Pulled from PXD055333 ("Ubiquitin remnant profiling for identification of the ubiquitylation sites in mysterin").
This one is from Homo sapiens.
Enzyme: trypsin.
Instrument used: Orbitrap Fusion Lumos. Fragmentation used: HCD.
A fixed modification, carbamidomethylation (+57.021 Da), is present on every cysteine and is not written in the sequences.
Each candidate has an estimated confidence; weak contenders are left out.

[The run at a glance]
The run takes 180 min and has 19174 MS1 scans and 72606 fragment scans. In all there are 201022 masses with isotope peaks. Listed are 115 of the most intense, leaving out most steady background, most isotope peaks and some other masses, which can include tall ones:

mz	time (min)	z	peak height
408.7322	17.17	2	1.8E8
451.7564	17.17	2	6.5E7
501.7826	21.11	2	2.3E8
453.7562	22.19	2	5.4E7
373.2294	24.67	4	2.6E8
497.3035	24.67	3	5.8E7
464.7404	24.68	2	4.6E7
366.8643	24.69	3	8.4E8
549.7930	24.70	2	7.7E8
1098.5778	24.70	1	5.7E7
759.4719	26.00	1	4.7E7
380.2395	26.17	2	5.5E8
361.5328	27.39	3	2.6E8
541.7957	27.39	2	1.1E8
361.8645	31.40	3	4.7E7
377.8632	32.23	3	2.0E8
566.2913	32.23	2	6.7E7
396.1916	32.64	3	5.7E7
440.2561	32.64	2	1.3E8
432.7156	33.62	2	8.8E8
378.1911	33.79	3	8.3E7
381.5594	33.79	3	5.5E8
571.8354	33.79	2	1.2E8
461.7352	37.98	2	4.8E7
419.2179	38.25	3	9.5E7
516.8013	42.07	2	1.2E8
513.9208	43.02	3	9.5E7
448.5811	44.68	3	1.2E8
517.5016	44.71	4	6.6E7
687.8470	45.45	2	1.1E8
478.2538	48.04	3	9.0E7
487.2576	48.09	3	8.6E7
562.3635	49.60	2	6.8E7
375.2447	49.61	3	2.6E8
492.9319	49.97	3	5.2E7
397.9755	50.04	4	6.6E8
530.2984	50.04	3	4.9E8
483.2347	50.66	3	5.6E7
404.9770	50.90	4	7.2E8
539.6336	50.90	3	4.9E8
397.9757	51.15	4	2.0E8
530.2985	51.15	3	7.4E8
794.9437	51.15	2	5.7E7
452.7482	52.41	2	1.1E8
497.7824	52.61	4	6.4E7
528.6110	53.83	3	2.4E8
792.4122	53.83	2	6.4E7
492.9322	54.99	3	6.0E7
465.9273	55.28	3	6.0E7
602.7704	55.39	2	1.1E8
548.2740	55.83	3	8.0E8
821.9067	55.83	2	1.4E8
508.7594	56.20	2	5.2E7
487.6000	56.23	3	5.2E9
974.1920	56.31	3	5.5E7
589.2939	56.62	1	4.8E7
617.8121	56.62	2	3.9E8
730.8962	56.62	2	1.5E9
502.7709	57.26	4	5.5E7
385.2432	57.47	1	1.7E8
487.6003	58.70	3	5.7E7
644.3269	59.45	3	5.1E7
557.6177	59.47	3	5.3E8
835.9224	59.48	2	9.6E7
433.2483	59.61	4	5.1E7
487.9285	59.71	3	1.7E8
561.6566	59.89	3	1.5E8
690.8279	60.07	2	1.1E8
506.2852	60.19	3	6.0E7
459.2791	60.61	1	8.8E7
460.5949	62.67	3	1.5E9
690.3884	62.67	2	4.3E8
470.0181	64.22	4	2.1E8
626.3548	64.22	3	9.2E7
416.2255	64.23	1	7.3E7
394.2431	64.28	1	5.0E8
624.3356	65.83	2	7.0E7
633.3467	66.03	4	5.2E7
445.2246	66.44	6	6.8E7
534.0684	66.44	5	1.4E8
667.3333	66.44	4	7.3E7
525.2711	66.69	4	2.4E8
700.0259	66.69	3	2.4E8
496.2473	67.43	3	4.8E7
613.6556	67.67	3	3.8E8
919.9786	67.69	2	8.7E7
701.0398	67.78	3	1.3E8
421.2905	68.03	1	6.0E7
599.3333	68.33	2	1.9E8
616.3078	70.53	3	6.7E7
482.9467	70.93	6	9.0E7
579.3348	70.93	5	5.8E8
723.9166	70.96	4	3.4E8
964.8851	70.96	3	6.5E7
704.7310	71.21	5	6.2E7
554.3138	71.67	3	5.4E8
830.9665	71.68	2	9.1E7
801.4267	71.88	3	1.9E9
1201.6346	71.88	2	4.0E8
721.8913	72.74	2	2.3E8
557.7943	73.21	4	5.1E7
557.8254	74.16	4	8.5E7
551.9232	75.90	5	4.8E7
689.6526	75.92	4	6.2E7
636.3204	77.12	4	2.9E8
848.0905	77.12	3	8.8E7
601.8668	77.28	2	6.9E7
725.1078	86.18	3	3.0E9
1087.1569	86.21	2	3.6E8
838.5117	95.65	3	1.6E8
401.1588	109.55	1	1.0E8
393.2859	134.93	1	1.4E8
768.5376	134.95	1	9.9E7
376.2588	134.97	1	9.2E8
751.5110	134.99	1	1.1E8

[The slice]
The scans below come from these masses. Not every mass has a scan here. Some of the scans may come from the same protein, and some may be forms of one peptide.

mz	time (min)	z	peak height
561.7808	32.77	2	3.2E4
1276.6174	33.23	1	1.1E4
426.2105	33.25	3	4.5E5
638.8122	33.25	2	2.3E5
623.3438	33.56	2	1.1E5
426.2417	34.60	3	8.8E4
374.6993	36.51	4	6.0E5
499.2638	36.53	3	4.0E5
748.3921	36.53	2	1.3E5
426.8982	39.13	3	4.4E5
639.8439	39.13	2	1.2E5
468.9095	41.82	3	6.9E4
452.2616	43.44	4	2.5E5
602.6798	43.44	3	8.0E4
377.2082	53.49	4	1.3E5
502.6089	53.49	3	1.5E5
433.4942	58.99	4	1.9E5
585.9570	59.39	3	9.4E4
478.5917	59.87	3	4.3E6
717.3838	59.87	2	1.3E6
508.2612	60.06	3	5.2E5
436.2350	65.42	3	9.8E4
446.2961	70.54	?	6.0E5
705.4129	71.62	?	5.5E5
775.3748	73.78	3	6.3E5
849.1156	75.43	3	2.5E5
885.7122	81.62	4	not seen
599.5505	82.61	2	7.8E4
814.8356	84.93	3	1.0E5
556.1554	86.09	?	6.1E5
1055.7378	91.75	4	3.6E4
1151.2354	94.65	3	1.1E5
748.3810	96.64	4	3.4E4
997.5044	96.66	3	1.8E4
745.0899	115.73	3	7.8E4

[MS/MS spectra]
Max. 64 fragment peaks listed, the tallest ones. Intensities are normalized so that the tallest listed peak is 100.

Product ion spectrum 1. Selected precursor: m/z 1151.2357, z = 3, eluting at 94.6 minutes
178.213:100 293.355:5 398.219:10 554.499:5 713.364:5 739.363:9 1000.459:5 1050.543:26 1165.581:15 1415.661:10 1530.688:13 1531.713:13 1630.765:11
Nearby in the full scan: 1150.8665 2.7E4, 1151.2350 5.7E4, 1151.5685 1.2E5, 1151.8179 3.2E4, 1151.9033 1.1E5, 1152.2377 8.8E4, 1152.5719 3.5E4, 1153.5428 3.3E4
Plausible peptides:
  SVGK(+114.04)SSLTIQFVEGQFVDSYDPTIENTFTK (0.60)
  none of these (0.40)
Protein: GTP-binding protein Rheb (RHEB, Q15382), if the peptide is right
Peak identities:
178.213 100 ?
293.355 5 ?
398.219 10 ?
554.499 5 ?
713.364 5 ?
739.363 9 y6
1000.459 5 ?
1050.543 26 y9
1165.581 15 y10
1415.661 10 y12
1530.688 13 y13
1531.713 13 ?
1630.765 11 ?

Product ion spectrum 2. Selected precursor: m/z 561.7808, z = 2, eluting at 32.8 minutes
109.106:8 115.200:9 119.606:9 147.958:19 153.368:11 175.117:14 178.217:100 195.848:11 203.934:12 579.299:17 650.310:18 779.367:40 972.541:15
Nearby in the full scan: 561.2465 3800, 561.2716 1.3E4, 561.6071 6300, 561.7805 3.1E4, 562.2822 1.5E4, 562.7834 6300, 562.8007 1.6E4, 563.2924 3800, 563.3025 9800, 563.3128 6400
Plausible peptides:
  TK(+114.04)EAEFQR (0.80)
  none of these (0.20)
Protein: Treslin (TICRR, Q7Z2Z1), if the peptide is right
Peak identities:
109.106 8 ?
115.200 9 ?
119.606 9 ?
147.958 19 ?
153.368 11 ?
175.117 14 y1
178.217 100 ?
195.848 11 ?
203.934 12 ?
579.299 17 y4
650.310 18 ?
779.367 40 y6
972.541 15 ?

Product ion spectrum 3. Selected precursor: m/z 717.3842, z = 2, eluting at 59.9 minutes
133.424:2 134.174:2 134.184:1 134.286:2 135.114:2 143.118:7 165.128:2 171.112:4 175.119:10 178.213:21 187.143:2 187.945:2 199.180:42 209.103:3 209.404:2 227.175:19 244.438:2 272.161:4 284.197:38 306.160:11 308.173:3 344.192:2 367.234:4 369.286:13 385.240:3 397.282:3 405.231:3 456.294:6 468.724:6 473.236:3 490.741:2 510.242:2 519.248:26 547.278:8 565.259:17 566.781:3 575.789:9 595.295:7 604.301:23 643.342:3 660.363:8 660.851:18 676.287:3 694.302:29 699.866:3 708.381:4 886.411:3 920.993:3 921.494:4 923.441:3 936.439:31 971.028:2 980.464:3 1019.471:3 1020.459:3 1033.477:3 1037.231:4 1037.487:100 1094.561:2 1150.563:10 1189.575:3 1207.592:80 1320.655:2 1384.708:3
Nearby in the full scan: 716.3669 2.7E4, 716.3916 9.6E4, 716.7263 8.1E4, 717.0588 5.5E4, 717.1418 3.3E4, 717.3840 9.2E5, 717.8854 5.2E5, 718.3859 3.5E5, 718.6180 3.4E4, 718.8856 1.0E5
Plausible peptides:
  LLGITK(+114.04)ECVMR (0.99)
Protein: Talin-1 (TLN1, Q9Y490)
Peak identities:
133.424 2 ?
134.174 2 ?
134.184 1 ?
134.286 2 ?
135.114 2 ?
143.118 7 int(LG-CO)
165.128 2 ?
171.112 4 int(LG)
175.119 10 y1
178.213 21 ?
187.143 2 ?
187.945 2 ?
199.180 42 a2
209.103 3 ?
209.404 2 ?
227.175 19 b2
244.438 2 ?
272.161 4 int(GIT)
284.197 38 b3
306.160 11 y2
308.173 3 ?
344.192 2 int(TK(+114.04))
367.234 4 ?
369.286 13 a4
385.240 3 ?
397.282 3 b4
405.231 3 y3
456.294 6 ?
468.724 6 y6++
473.236 3 int(TK(+114.04)E)
490.741 2 ?
510.242 2 y7-H2O++
519.248 26 y7++
547.278 8 ?
565.259 17 y4
566.781 3 y8-H2O++
575.789 9 y8++
595.295 7 y9-H2O++
604.301 23 y9++
643.342 3 ?
660.363 8 ?
660.851 18 ?
676.287 3 y5-H2O
694.302 29 y5
699.866 3 ?
708.381 4 prec-H2O++
886.411 3 ?
920.993 3 ?
921.494 4 ?
923.441 3 ?
936.439 31 y6
971.028 2 ?
980.464 3 ?
1019.471 3 y7-H2O
1020.459 3 y7-NH3
1033.477 3 ?
1037.231 4 ?
1037.487 100 y7
1094.561 2 ?
1150.563 10 y8
1189.575 3 y9-H2O
1207.592 80 y9
1320.655 2 ?
1384.708 3 ?

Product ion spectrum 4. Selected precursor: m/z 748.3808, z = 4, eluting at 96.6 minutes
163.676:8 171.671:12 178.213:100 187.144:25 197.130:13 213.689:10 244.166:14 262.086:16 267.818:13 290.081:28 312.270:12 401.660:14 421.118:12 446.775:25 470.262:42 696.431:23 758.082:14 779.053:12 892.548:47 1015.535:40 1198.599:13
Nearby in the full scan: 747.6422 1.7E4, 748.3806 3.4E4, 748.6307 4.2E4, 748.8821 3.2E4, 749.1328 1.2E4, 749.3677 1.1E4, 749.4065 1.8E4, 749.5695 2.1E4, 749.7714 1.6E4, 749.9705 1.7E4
Plausible peptides:
  CEMPELVQHK(+114.04)LDDIFEPVLIPEPK (0.90)
Protein: Cytoskeleton-associated protein 5 (CKAP5, Q14008)
Peak identities:
163.676 8 ?
171.671 12 ?
178.213 100 ?
187.144 25 ?
197.130 13 int(PV)
213.689 10 ?
244.166 14 y2
262.086 16 a2
267.818 13 ?
290.081 28 b2
312.270 12 ?
401.660 14 ?
421.118 12 b3
446.775 25 y8++
470.262 42 y4
696.431 23 y6
758.082 14 ?
779.053 12 ?
892.548 47 y8
1015.535 40 ?
1198.599 13 ?

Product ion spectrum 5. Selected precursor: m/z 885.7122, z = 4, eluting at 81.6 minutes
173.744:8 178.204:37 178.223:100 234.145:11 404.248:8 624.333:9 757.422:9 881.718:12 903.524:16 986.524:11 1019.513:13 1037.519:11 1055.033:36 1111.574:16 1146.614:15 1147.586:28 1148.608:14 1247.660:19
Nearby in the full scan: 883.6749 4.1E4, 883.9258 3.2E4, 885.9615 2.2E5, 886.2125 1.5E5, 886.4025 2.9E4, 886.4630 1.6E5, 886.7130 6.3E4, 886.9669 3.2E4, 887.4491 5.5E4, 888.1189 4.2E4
Plausible peptides:
  VANDNAPEHALRPGFLSTFALATDQGSK(+114.04)LGLSK (0.90)
Protein: Ragulator complex protein LAMTOR3 (LAMTOR3, Q9UHA4)
Peak identities:
173.744 8 ?
178.204 37 ?
178.223 100 ?
234.145 11 y2
404.248 8 y4
624.333 9 y11++
757.422 9 ?
881.718 12 ?
903.524 16 y8
986.524 11 ?
1019.513 13 b19++
1037.519 11 ?
1055.033 36 b20++
1111.574 16 b21++
1146.614 15 y10
1147.586 28 y32+++
1148.608 14 ?
1247.660 19 y11

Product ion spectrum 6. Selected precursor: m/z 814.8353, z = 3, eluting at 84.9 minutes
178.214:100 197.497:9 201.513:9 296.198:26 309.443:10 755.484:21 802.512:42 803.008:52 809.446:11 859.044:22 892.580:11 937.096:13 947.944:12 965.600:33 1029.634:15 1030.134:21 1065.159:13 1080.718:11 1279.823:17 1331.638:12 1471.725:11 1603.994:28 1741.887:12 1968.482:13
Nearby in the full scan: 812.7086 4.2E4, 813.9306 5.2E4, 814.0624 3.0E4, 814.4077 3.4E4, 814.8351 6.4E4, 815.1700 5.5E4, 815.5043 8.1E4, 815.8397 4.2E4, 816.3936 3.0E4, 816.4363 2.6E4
Plausible peptides:
  VPLAESKLLPAK(+114.04)RGLLEKPLR (0.40)
  VPLAESK(+114.04)LLPAKRGLLEKPLR (0.15)
  none of these (0.45)
Too few site-determining ions to place the modification firmly.
Protein: EvC complex member EVC (EVC, P57679), if the peptide is right
Peak identities, assuming the first:
178.214 100 ?
197.497 9 ?
201.513 9 ?
296.198 26 ?
309.443 10 ?
755.484 21 y6
802.512 42 ?
803.008 52 y13++
809.446 11 ?
859.044 22 ?
892.580 11 ?
937.096 13 ?
947.944 12 ?
965.600 33 ?
1029.634 15 b18++
1030.134 21 b18++ iso1
1065.159 13 ?
1080.718 11 ?
1279.823 17 ?
1331.638 12 ?
1471.725 11 ?
1603.994 28 ?
1741.887 12 ?
1968.482 13 ?

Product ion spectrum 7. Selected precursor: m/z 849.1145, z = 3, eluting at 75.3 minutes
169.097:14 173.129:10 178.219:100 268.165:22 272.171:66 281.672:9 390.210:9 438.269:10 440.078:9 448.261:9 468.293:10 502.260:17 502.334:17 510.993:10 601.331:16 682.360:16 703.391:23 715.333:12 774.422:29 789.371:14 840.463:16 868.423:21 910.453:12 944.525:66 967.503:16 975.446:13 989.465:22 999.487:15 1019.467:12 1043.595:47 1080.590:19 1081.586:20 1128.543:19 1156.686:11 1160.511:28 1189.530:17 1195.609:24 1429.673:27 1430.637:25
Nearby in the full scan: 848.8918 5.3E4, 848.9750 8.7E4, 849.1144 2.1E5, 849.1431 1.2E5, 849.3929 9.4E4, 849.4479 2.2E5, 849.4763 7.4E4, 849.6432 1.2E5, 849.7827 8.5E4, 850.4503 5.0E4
Plausible peptides:
  VTPAVVAYSENEEIVGLAAK(+114.04)QSR (0.90)
Protein: Heat shock 70 kDa protein 14 (HSPA14, Q0VDF9)
Peak identities:
169.097 14 ?
173.129 10 a2
178.219 100 ?
268.165 22 int(PAV)
272.171 66 ?
281.672 9 ?
390.210 9 y3
438.269 10 int(PAVVA)
440.078 9 ?
448.261 9 ?
468.293 10 ?
502.260 17 ?
502.334 17 ?
510.993 10 ?
601.331 16 int(PAVVAY)
682.360 16 ?
703.391 23 y5
715.333 12 ?
774.422 29 y6
789.371 14 ?
840.463 16 ?
868.423 21 ?
910.453 12 ?
944.525 66 y8
967.503 16 ?
975.446 13 ?
989.465 22 ?
999.487 15 ?
1019.467 12 ?
1043.595 47 y9
1080.590 19 ?
1081.586 20 ?
1128.543 19 ?
1156.686 11 y10
1160.511 28 ?
1189.530 17 ?
1195.609 24 ?
1429.673 27 ?
1430.637 25 ?

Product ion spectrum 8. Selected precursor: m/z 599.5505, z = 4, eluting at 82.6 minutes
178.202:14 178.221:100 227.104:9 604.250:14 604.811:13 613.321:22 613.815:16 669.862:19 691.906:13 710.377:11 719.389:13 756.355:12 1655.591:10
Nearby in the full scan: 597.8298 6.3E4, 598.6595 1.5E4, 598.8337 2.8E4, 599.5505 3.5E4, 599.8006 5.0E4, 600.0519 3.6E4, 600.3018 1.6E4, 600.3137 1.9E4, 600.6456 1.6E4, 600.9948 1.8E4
Plausible peptides:
  N(+0.98)GHFFPEQVLNK(+114.04)IEDHSIR (0.80)
  none of these (0.20)
Protein: Phosphoinositide 3-kinase regulatory subunit 4 (PIK3R4, Q99570), if the peptide is right
Peak identities:
178.202 14 ?
178.221 100 ?
227.104 9 ?
604.250 14 b5
604.811 13 y9-NH3++
613.321 22 y9++
613.815 16 ?
669.862 19 y10++
691.906 13 ?
710.377 11 y11-H2O++
719.389 13 y11++
756.355 12 y6
1655.591 10 ?

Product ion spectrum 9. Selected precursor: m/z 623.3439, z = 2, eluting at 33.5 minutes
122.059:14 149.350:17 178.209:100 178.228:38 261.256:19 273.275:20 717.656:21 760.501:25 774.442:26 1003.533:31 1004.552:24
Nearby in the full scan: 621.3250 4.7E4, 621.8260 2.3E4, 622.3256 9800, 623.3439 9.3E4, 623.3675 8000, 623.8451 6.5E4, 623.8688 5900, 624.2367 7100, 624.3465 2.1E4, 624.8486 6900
Plausible peptides:
  K(+114.04)TQAASVEAVK (0.60)
  none of these (0.40)
Protein: DNA polymerase delta subunit 2 (POLD2, P49005), if the peptide is right
Peak identities:
122.059 14 ?
149.350 17 ?
178.209 100 ?
178.228 38 ?
261.256 19 ?
273.275 20 ?
717.656 21 ?
760.501 25 ?
774.442 26 y8
1003.533 31 y10
1004.552 24 ?

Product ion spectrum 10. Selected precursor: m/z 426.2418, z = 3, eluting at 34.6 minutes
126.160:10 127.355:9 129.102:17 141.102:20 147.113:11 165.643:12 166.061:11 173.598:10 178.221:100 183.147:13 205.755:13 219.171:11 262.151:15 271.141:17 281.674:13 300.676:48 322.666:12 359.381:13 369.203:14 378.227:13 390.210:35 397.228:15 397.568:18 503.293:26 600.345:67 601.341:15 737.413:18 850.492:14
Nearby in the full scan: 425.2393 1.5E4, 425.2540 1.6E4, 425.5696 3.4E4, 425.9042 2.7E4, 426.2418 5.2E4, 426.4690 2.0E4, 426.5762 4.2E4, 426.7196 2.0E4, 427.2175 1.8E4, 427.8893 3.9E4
Plausible peptides:
  SPK(+114.04)IHPLQSR (0.99)
Protein: Phosphoinositide 3-kinase regulatory subunit 4 (PIK3R4, Q99570)
Peak identities:
126.160 10 ?
127.355 9 ?
129.102 17 ?
141.102 20 ?
147.113 11 ?
165.643 12 ?
166.061 11 ?
173.598 10 ?
178.221 100 ?
183.147 13 ?
205.755 13 ?
219.171 11 ?
262.151 15 y2
271.141 17 ?
281.674 13 ?
300.676 48 y5++
322.666 12 ?
359.381 13 ?
369.203 14 y6++
378.227 13 ?
390.210 35 y3
397.228 15 ?
397.568 18 ?
503.293 26 y4
600.345 67 y5
601.341 15 ?
737.413 18 y6
850.492 14 y7

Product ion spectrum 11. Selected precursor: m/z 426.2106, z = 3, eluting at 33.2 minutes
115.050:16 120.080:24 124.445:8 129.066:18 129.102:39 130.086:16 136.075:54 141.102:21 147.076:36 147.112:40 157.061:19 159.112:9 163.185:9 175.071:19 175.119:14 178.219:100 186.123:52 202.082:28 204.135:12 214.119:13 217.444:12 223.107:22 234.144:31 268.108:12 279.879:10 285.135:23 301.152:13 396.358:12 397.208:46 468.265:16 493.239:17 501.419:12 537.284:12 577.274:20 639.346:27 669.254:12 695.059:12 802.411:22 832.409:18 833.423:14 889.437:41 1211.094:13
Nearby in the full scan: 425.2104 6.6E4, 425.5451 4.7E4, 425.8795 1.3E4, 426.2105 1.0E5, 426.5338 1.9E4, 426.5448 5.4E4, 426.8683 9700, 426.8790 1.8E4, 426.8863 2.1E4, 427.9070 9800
Plausible peptides:
  SSNVSYK(+114.04)YSK (0.99)
Protein: Cation-independent mannose-6-phosphate receptor (IGF2R, P11717)
Peak identities:
115.050 16 ?
120.080 24 ?
124.445 8 ?
129.066 18 ?
129.102 39 y1-H2O
130.086 16 y1-NH3
136.075 54 imm. Y
141.102 21 ?
147.076 36 a2
147.112 40 y1
157.061 19 b2-H2O
159.112 9 ?
163.185 9 ?
175.071 19 b2
175.119 14 ?
178.219 100 ?
186.123 52 ?
202.082 28 ?
204.135 12 ?
214.119 13 ?
217.444 12 ?
223.107 22 ?
234.144 31 y2
268.108 12 ?
279.879 10 ?
285.135 23 ?
301.152 13 int(SNV)
396.358 12 ?
397.208 46 y3
468.265 16 ?
493.239 17 int(SYK(+114.04))
501.419 12 ?
537.284 12 ?
577.274 20 ?
639.346 27 y4
669.254 12 ?
695.059 12 ?
802.411 22 y5
832.409 18 ?
833.423 14 ?
889.437 41 y6
1211.094 13 ?

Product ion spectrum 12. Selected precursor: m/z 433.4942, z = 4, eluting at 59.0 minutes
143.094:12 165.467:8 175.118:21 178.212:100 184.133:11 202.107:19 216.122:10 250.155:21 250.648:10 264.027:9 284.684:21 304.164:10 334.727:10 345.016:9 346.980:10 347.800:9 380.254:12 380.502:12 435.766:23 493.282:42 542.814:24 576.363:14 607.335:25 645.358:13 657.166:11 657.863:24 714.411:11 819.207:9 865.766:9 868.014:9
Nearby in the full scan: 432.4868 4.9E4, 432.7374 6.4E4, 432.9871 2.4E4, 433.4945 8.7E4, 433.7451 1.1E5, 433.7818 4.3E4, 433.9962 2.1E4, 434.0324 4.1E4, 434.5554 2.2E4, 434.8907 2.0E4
Plausible peptides:
  FGVITEVDIK(+114.04)RPSR (0.99)
Protein: RNA-binding protein 15 (RBM15, Q96T37)
Peak identities:
143.094 12 ?
165.467 8 ?
175.118 21 y1
178.212 100 ?
184.133 11 ?
202.107 19 ?
216.122 10 ?
250.155 21 ?
250.648 10 ?
264.027 9 ?
284.684 21 ?
304.164 10 b3
334.727 10 ?
345.016 9 ?
346.980 10 ?
347.800 9 ?
380.254 12 ?
380.502 12 ?
435.766 23 y6++
493.282 42 y7++
542.814 24 y8++
576.363 14 ?
607.335 25 y9++
645.358 13 ?
657.166 11 ?
657.863 24 y10++
714.411 11 y11++
819.207 9 ?
865.766 9 ?
868.014 9 ?

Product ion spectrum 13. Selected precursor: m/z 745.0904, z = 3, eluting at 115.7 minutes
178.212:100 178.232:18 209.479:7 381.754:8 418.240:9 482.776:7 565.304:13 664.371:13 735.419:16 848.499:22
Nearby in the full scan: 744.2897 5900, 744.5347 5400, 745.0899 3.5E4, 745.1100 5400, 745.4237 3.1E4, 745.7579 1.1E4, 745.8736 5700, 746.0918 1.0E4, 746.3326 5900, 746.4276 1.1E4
Plausible peptides:
  GTIDVSK(+114.04)LVTGTVLAVFGSVR (0.90)
Protein: DNA polymerase delta subunit 2 (POLD2, P49005)
Peak identities:
178.212 100 ?
178.232 18 ?
209.479 7 ?
381.754 8 ?
418.240 9 y4
482.776 7 ?
565.304 13 y5
664.371 13 y6
735.419 16 y7
848.499 22 y8

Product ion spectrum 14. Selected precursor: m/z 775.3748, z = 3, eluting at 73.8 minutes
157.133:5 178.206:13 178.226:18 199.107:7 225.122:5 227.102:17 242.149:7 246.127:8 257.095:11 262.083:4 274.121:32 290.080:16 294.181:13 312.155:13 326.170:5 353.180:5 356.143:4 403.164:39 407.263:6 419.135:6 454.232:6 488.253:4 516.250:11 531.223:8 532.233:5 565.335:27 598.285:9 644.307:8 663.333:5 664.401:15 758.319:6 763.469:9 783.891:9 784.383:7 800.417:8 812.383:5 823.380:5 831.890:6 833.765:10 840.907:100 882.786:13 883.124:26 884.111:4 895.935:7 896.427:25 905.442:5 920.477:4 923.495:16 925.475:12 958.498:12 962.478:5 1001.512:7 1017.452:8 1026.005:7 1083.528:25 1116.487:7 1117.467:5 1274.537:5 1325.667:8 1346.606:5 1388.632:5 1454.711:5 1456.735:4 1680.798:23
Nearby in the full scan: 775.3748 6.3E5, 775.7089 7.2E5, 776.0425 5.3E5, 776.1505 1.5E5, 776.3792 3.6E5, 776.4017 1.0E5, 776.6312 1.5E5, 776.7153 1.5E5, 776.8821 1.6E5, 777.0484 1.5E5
Plausible peptides:
  LCELQPEEK(+114.04)CCVVGTLFK (0.99)
Protein: DNA polymerase delta subunit 2 (POLD2, P49005)
Peak identities:
157.133 5 ?
178.206 13 ?
178.226 18 ?
199.107 7 int(PE-CO)
225.122 5 ?
227.102 17 int(PE)
242.149 7 int(LQ)
246.127 8 a2
257.095 11 ?
262.083 4 int(CE-CO)
274.121 32 b2
290.080 16 int(CE)
294.181 13 y2
312.155 13 ?
326.170 5 ?
353.180 5 ?
356.143 4 int(PEE)
403.164 39 b3
407.263 6 y3
419.135 6 ?
454.232 6 ?
488.253 4 a4
516.250 11 b4
531.223 8 int(CELQ)
532.233 5 ?
565.335 27 y5
598.285 9 int(PEEK(+114.04))
644.307 8 b5
663.333 5 y10++
664.401 15 y6
758.319 6 ?
763.469 9 y7
783.891 9 ?
784.383 7 ?
800.417 8 ?
812.383 5 ?
823.380 5 ?
831.890 6 y13-H2O++
833.765 10 ?
840.907 100 y13++
882.786 13 ?
883.124 26 ?
884.111 4 ?
895.935 7 y14-H2O++
896.427 25 y14-NH3++
905.442 5 ?
920.477 4 ?
923.495 16 y8
925.475 12 ?
958.498 12 ?
962.478 5 ?
1001.512 7 ?
1017.452 8 ?
1026.005 7 y16++
1083.528 25 y9
1116.487 7 ?
1117.467 5 ?
1274.537 5 ?
1325.667 8 y10
1346.606 5 ?
1388.632 5 ?
1454.711 5 y11
1456.735 4 ?
1680.798 23 y13

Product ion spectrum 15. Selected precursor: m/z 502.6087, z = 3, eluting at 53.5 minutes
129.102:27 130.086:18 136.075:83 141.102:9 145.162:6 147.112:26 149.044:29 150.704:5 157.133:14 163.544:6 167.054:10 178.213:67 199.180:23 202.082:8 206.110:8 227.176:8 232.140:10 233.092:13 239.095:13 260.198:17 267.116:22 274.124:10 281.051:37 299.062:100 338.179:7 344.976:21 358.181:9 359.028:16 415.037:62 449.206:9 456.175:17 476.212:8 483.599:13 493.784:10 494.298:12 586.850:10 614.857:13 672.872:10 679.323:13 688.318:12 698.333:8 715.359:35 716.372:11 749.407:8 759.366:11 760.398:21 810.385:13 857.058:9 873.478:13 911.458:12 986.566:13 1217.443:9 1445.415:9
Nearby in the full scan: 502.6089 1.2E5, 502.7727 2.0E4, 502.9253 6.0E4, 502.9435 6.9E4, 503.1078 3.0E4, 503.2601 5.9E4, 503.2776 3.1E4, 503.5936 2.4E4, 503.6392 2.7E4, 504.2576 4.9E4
Plausible peptides:
  YNK(+114.04)LLEHSFIK (0.99)
Protein: Dual specificity mitogen-activated protein kinase kinase 7 (MAP2K7, O14733)
Peak identities:
129.102 27 y1-H2O
130.086 18 y1-NH3
136.075 83 imm. Y
141.102 9 ?
145.162 6 ?
147.112 26 y1
149.044 29 ?
150.704 5 ?
157.133 14 ?
163.544 6 ?
167.054 10 ?
178.213 67 ?
199.180 23 ?
202.082 8 ?
206.110 8 ?
227.176 8 ?
232.140 10 ?
233.092 13 ?
239.095 13 ?
260.198 17 y2
267.116 22 ?
274.124 10 ?
281.051 37 ?
299.062 100 ?
338.179 7 ?
344.976 21 ?
358.181 9 ?
359.028 16 ?
415.037 62 ?
449.206 9 ?
456.175 17 ?
476.212 8 ?
483.599 13 ?
493.784 10 y8++
494.298 12 y4
586.850 10 ?
614.857 13 y9++
672.872 10 ?
679.323 13 ?
688.318 12 ?
698.333 8 ?
715.359 35 ?
716.372 11 ?
749.407 8 ?
759.366 11 ?
760.398 21 y6
810.385 13 ?
857.058 9 ?
873.478 13 y7
911.458 12 ?
986.566 13 y8
1217.443 9 ?
1445.415 9 ?

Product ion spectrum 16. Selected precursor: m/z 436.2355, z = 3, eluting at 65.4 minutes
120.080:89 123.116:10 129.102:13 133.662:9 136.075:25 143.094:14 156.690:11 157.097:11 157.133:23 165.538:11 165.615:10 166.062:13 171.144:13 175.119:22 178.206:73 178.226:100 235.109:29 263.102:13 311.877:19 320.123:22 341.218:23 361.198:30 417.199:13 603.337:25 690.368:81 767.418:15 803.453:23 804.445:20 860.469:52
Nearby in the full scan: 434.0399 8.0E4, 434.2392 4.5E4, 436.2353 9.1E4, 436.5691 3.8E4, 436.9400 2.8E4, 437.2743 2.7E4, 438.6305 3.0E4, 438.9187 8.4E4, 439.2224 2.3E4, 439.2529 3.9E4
Plausible peptides:
  IADFGLSK(+114.04)WR (0.99)
Protein: Receptor-interacting serine/threonine-protein kinase 2 (RIPK2, O43353)
Peak identities:
120.080 89 imm. F
123.116 10 ?
129.102 13 ?
133.662 9 ?
136.075 25 ?
143.094 14 ?
156.690 11 ?
157.097 11 ?
157.133 23 a2
165.538 11 ?
165.615 10 ?
166.062 13 ?
171.144 13 ?
175.119 22 y1
178.206 73 ?
178.226 100 ?
235.109 29 int(DF-CO)
263.102 13 int(DF)
311.877 19 ?
320.123 22 int(DFG)
341.218 23 ?
361.198 30 y2
417.199 13 ?
603.337 25 y3
690.368 81 y4
767.418 15 ?
803.453 23 y5
804.445 20 ?
860.469 52 y6

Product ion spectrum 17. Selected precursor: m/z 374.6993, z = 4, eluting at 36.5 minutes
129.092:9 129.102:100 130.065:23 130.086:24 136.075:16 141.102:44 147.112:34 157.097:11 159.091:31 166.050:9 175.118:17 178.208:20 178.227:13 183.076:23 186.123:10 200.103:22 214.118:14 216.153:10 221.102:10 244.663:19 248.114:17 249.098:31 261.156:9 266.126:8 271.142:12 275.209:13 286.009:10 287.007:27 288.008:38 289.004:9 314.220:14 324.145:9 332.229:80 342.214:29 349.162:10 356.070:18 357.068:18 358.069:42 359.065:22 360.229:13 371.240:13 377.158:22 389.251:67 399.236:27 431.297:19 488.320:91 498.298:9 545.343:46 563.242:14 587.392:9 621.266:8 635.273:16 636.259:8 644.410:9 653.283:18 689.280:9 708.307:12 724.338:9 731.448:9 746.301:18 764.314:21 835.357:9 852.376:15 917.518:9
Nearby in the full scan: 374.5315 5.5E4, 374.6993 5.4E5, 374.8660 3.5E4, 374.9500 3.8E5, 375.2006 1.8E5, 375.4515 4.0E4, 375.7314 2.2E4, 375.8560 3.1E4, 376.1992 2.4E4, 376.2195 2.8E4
Plausible peptides:
  AQQHWGSGVGVK(+114.04)K (0.99)
Protein: DNA polymerase delta subunit 2 (POLD2, P49005)
Peak identities:
129.092 9 ?
129.102 100 y1-H2O
130.065 23 ?
130.086 24 y1-NH3
136.075 16 ?
141.102 44 ?
147.112 34 y1
157.097 11 ?
159.091 31 imm. W
166.050 9 ?
175.118 17 ?
178.208 20 ?
178.227 13 ?
183.076 23 b2-NH3
186.123 10 ?
200.103 22 b2
214.118 14 int(GVG)
216.153 10 ?
221.102 10 ?
244.663 19 y3++
248.114 17 ?
249.098 31 ?
261.156 9 ?
266.126 8 ?
271.142 12 ?
275.209 13 ?
286.009 10 ?
287.007 27 ?
288.008 38 ?
289.004 9 ?
314.220 14 ?
324.145 9 ?
332.229 80 ?
342.214 29 ?
349.162 10 ?
356.070 18 ?
357.068 18 ?
358.069 42 ?
359.065 22 ?
360.229 13 ?
371.240 13 y2-H2O
377.158 22 ?
389.251 67 y2
399.236 27 int(GVK(+114.04))
431.297 19 ?
488.320 91 y3
498.298 9 ?
545.343 46 y4
563.242 14 ?
587.392 9 ?
621.266 8 ?
635.273 16 ?
636.259 8 ?
644.410 9 y5
653.283 18 ?
689.280 9 ?
708.307 12 ?
724.338 9 ?
731.448 9 ?
746.301 18 ?
764.314 21 ?
835.357 9 ?
852.376 15 b8
917.518 9 ?

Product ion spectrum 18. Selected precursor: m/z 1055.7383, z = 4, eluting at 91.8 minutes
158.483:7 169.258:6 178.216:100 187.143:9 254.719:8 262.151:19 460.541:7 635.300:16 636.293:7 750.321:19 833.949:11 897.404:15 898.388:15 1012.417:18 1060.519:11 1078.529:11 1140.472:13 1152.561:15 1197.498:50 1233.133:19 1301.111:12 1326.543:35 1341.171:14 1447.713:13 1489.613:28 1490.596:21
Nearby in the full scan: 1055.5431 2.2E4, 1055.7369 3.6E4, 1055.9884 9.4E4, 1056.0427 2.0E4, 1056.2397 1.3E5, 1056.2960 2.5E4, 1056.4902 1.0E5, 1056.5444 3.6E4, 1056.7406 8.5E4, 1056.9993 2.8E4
Plausible peptides:
  LTNSAEVAK(+114.04)HSLSTLGSANCFLDSLYEGQDFDCNVSR (0.90)
Protein: Heat shock 70 kDa protein 14 (HSPA14, Q0VDF9)
Peak identities:
158.483 7 ?
169.258 6 ?
178.216 100 ?
187.143 9 a2
254.719 8 ?
262.151 19 y2
460.541 7 ?
635.300 16 y5
636.293 7 ?
750.321 19 y6
833.949 11 b15++
897.404 15 y7
898.388 15 ?
1012.417 18 y8
1060.519 11 ?
1078.529 11 b20++
1140.472 13 y9
1152.561 15 ?
1197.498 50 y10
1233.133 19 ?
1301.111 12 b24-NH3++
1326.543 35 y11
1341.171 14 ?
1447.713 13 b26++
1489.613 28 y12
1490.596 21 ?

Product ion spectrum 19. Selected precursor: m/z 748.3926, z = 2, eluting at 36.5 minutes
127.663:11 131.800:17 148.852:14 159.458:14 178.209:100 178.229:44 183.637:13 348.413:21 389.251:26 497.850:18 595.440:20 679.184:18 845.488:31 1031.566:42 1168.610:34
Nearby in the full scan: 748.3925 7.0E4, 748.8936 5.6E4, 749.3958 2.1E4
Plausible peptides:
  AQQHWGSGVGVK(+114.04)K (0.75)
  AQQHWGSGVGVKK(+114.04) (0.10)
Too few site-determining ions to place the modification firmly.
Protein: DNA polymerase delta subunit 2 (POLD2, P49005)
Peak identities, assuming the first:
127.663 11 ?
131.800 17 ?
148.852 14 ?
159.458 14 ?
178.209 100 ?
178.229 44 ?
183.637 13 ?
348.413 21 ?
389.251 26 y2
497.850 18 ?
595.440 20 ?
679.184 18 ?
845.488 31 y8
1031.566 42 y9
1168.610 34 y10

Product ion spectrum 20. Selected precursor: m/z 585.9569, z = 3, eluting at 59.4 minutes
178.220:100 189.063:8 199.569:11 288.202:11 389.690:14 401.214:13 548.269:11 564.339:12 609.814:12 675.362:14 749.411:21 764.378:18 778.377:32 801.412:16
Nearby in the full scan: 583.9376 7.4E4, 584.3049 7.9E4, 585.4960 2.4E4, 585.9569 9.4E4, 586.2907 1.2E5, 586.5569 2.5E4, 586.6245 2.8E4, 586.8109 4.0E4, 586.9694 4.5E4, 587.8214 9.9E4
Plausible peptides:
  IDPPDPTK(+114.04)PDYDIR (0.90)
Protein: Dual specificity mitogen-activated protein kinase kinase 7 (MAP2K7, O14733)
Peak identities:
178.220 100 ?
189.063 8 ?
199.569 11 ?
288.202 11 y2
389.690 14 y6++
401.214 13 ?
548.269 11 ?
564.339 12 ?
609.814 12 y9++
675.362 14 ?
749.411 21 ?
764.378 18 y12++
778.377 32 y6
801.412 16 ?

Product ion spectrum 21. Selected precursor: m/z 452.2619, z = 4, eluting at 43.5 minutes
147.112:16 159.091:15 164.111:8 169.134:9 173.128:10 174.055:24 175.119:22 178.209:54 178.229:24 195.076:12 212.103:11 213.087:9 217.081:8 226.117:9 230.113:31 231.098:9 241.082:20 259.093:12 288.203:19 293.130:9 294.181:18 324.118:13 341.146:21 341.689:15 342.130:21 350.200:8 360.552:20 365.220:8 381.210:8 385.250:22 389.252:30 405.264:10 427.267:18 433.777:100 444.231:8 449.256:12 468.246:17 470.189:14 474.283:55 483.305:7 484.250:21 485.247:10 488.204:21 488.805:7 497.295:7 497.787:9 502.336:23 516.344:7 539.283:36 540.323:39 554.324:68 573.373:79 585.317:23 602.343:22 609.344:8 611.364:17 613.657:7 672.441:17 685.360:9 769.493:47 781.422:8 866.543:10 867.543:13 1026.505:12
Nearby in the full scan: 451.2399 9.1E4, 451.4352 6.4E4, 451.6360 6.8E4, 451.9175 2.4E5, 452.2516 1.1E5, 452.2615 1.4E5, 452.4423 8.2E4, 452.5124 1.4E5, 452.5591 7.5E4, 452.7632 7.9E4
Plausible peptides:
  K(+114.04)QKQNRPIPQWIR (0.90)
  KQK(+114.04)QNRPIPQWIR (0.05)
Too few site-determining ions to place the modification firmly.
Protein: Large ribosomal subunit protein eL39 (RPL39, P62891) (or a close relative)
Peak identities, assuming the first:
147.112 16 ?
159.091 15 imm. W
164.111 8 ?
169.134 9 ?
173.128 10 ?
174.055 24 ?
175.119 22 y1
178.209 54 ?
178.229 24 ?
195.076 12 ?
212.103 11 ?
213.087 9 ?
217.081 8 ?
226.117 9 ?
230.113 31 ?
231.098 9 ?
241.082 20 ?
259.093 12 ?
288.203 19 y2
293.130 9 ?
294.181 18 ?
324.118 13 ?
341.146 21 ?
341.689 15 y5-NH3++
342.130 21 ?
350.200 8 y5++
360.552 20 ?
365.220 8 ?
381.210 8 ?
385.250 22 ?
389.252 30 ?
405.264 10 ?
427.267 18 ?
433.777 100 ?
444.231 8 ?
449.256 12 b6++
468.246 17 ?
470.189 14 ?
474.283 55 y3
483.305 7 ?
484.250 21 ?
485.247 10 ?
488.204 21 ?
488.805 7 ?
497.295 7 ?
497.787 9 b7++
502.336 23 ?
516.344 7 ?
539.283 36 ?
540.323 39 ?
554.324 68 b8++
573.373 79 ?
585.317 23 y4-NH3
602.343 22 y4
609.344 8 b4-H2O
611.364 17 ?
613.657 7 ?
672.441 17 ?
685.360 9 ?
769.493 47 ?
781.422 8 ?
866.543 10 ?
867.543 13 ?
1026.505 12 ?

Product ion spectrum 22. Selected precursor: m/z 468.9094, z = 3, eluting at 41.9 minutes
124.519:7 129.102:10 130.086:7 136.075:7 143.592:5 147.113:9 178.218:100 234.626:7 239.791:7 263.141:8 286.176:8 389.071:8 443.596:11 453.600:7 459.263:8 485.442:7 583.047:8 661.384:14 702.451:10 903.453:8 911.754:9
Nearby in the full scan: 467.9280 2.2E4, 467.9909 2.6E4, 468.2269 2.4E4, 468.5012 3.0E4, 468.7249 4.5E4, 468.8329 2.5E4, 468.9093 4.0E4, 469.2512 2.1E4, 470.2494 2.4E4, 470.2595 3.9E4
Plausible peptides: no reliable match

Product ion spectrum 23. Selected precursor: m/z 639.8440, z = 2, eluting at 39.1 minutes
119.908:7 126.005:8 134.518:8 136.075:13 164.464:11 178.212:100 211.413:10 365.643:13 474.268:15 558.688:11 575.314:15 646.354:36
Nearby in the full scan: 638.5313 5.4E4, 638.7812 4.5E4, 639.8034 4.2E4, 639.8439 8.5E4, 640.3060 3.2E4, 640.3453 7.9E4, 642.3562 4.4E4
Plausible peptides:
  IGYGK(+114.04)ATPTTR (0.90)
Protein: RNA-binding protein 15 (RBM15, Q96T37)
Peak identities:
119.908 7 ?
126.005 8 ?
134.518 8 ?
136.075 13 imm. Y
164.464 11 ?
178.212 100 ?
211.413 10 ?
365.643 13 ?
474.268 15 y4
558.688 11 ?
575.314 15 y5
646.354 36 y6

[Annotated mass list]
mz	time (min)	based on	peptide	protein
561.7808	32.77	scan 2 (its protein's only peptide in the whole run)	TK(+114.04)EAEFQR (uncertain)	TICRR, if the peptide is right (rests on one peptide)
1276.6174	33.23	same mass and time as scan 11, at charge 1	SSNVSYK(+114.04)YSK	IGF2R
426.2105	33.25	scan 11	SSNVSYK(+114.04)YSK	IGF2R
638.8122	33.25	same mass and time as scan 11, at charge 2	SSNVSYK(+114.04)YSK	IGF2R
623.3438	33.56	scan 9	K(+114.04)TQAASVEAVK (uncertain)	POLD2, if the peptide is right
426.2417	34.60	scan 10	SPK(+114.04)IHPLQSR	PIK3R4
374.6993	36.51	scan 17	AQQHWGSGVGVK(+114.04)K	POLD2
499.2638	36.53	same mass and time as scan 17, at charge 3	AQQHWGSGVGVK(+114.04)K	POLD2
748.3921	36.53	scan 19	AQQHWGSGVGVK(+114.04)K (site uncertain)	POLD2
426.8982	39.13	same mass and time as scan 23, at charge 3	IGYGK(+114.04)ATPTTR	RBM15
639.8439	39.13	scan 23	IGYGK(+114.04)ATPTTR	RBM15
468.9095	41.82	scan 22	unknown	-
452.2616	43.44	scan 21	K(+114.04)QKQNRPIPQWIR (site uncertain)	RPL39 (or a close relative)
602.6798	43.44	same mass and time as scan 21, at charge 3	K(+114.04)QKQNRPIPQWIR (site uncertain)	RPL39 (or a close relative)
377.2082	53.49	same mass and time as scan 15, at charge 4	YNK(+114.04)LLEHSFIK	MAP2K7
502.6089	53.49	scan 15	YNK(+114.04)LLEHSFIK	MAP2K7
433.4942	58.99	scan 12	FGVITEVDIK(+114.04)RPSR	RBM15
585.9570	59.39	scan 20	IDPPDPTK(+114.04)PDYDIR	MAP2K7
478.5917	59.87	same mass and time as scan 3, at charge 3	LLGITK(+114.04)ECVMR	TLN1
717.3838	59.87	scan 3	LLGITK(+114.04)ECVMR	TLN1
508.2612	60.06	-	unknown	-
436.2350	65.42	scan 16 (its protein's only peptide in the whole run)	IADFGLSK(+114.04)WR	RIPK2 (rests on one peptide)
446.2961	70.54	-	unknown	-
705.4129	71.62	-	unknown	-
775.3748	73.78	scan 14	LCELQPEEK(+114.04)CCVVGTLFK	POLD2
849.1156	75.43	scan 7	VTPAVVAYSENEEIVGLAAK(+114.04)QSR	HSPA14
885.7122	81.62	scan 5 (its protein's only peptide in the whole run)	VANDNAPEHALRPGFLSTFALATDQGSK(+114.04)LGLSK	LAMTOR3 (rests on one peptide)
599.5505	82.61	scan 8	N(+0.98)GHFFPEQVLNK(+114.04)IEDHSIR (uncertain)	PIK3R4, if the peptide is right
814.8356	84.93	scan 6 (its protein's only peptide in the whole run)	VPLAESKLLPAK(+114.04)RGLLEKPLR (only a guess)	EVC, if the peptide is right (rests on one peptide)
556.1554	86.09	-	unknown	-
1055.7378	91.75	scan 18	LTNSAEVAK(+114.04)HSLSTLGSANCFLDSLYEGQDFDCNVSR	HSPA14
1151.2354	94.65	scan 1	SVGK(+114.04)SSLTIQFVEGQFVDSYDPTIENTFTK (uncertain)	RHEB, if the peptide is right
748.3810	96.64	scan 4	CEMPELVQHK(+114.04)LDDIFEPVLIPEPK	CKAP5
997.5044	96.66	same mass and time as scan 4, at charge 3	CEMPELVQHK(+114.04)LDDIFEPVLIPEPK	CKAP5
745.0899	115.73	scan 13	GTIDVSK(+114.04)LVTGTVLAVFGSVR	POLD2

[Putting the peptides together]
- Scans 7 and 18: 2 peptides of Heat shock 70 kDa protein 14 (HSPA14, Q0VDF9). These scans cover residues 34-56 and 261-297 of its 509 residues.
- Scans 12 and 23: 2 peptides of RNA-binding protein 15 (RBM15, Q96T37). These scans cover residues 397-410 and 446-456 of its 977 residues.
- Scans 13, 14, 17 and 19: 3 peptides of DNA polymerase delta subunit 2 (POLD2, P49005). These scans cover residues 69-99 and 146-166 of its 469 residues. Scan 9 may belong here too.
- Scans 15 and 20: 2 peptides of Dual specificity mitogen-activated protein kinase kinase 7 (MAP2K7, O14733). These scans cover residues 289-302 and 371-381 of its 419 residues.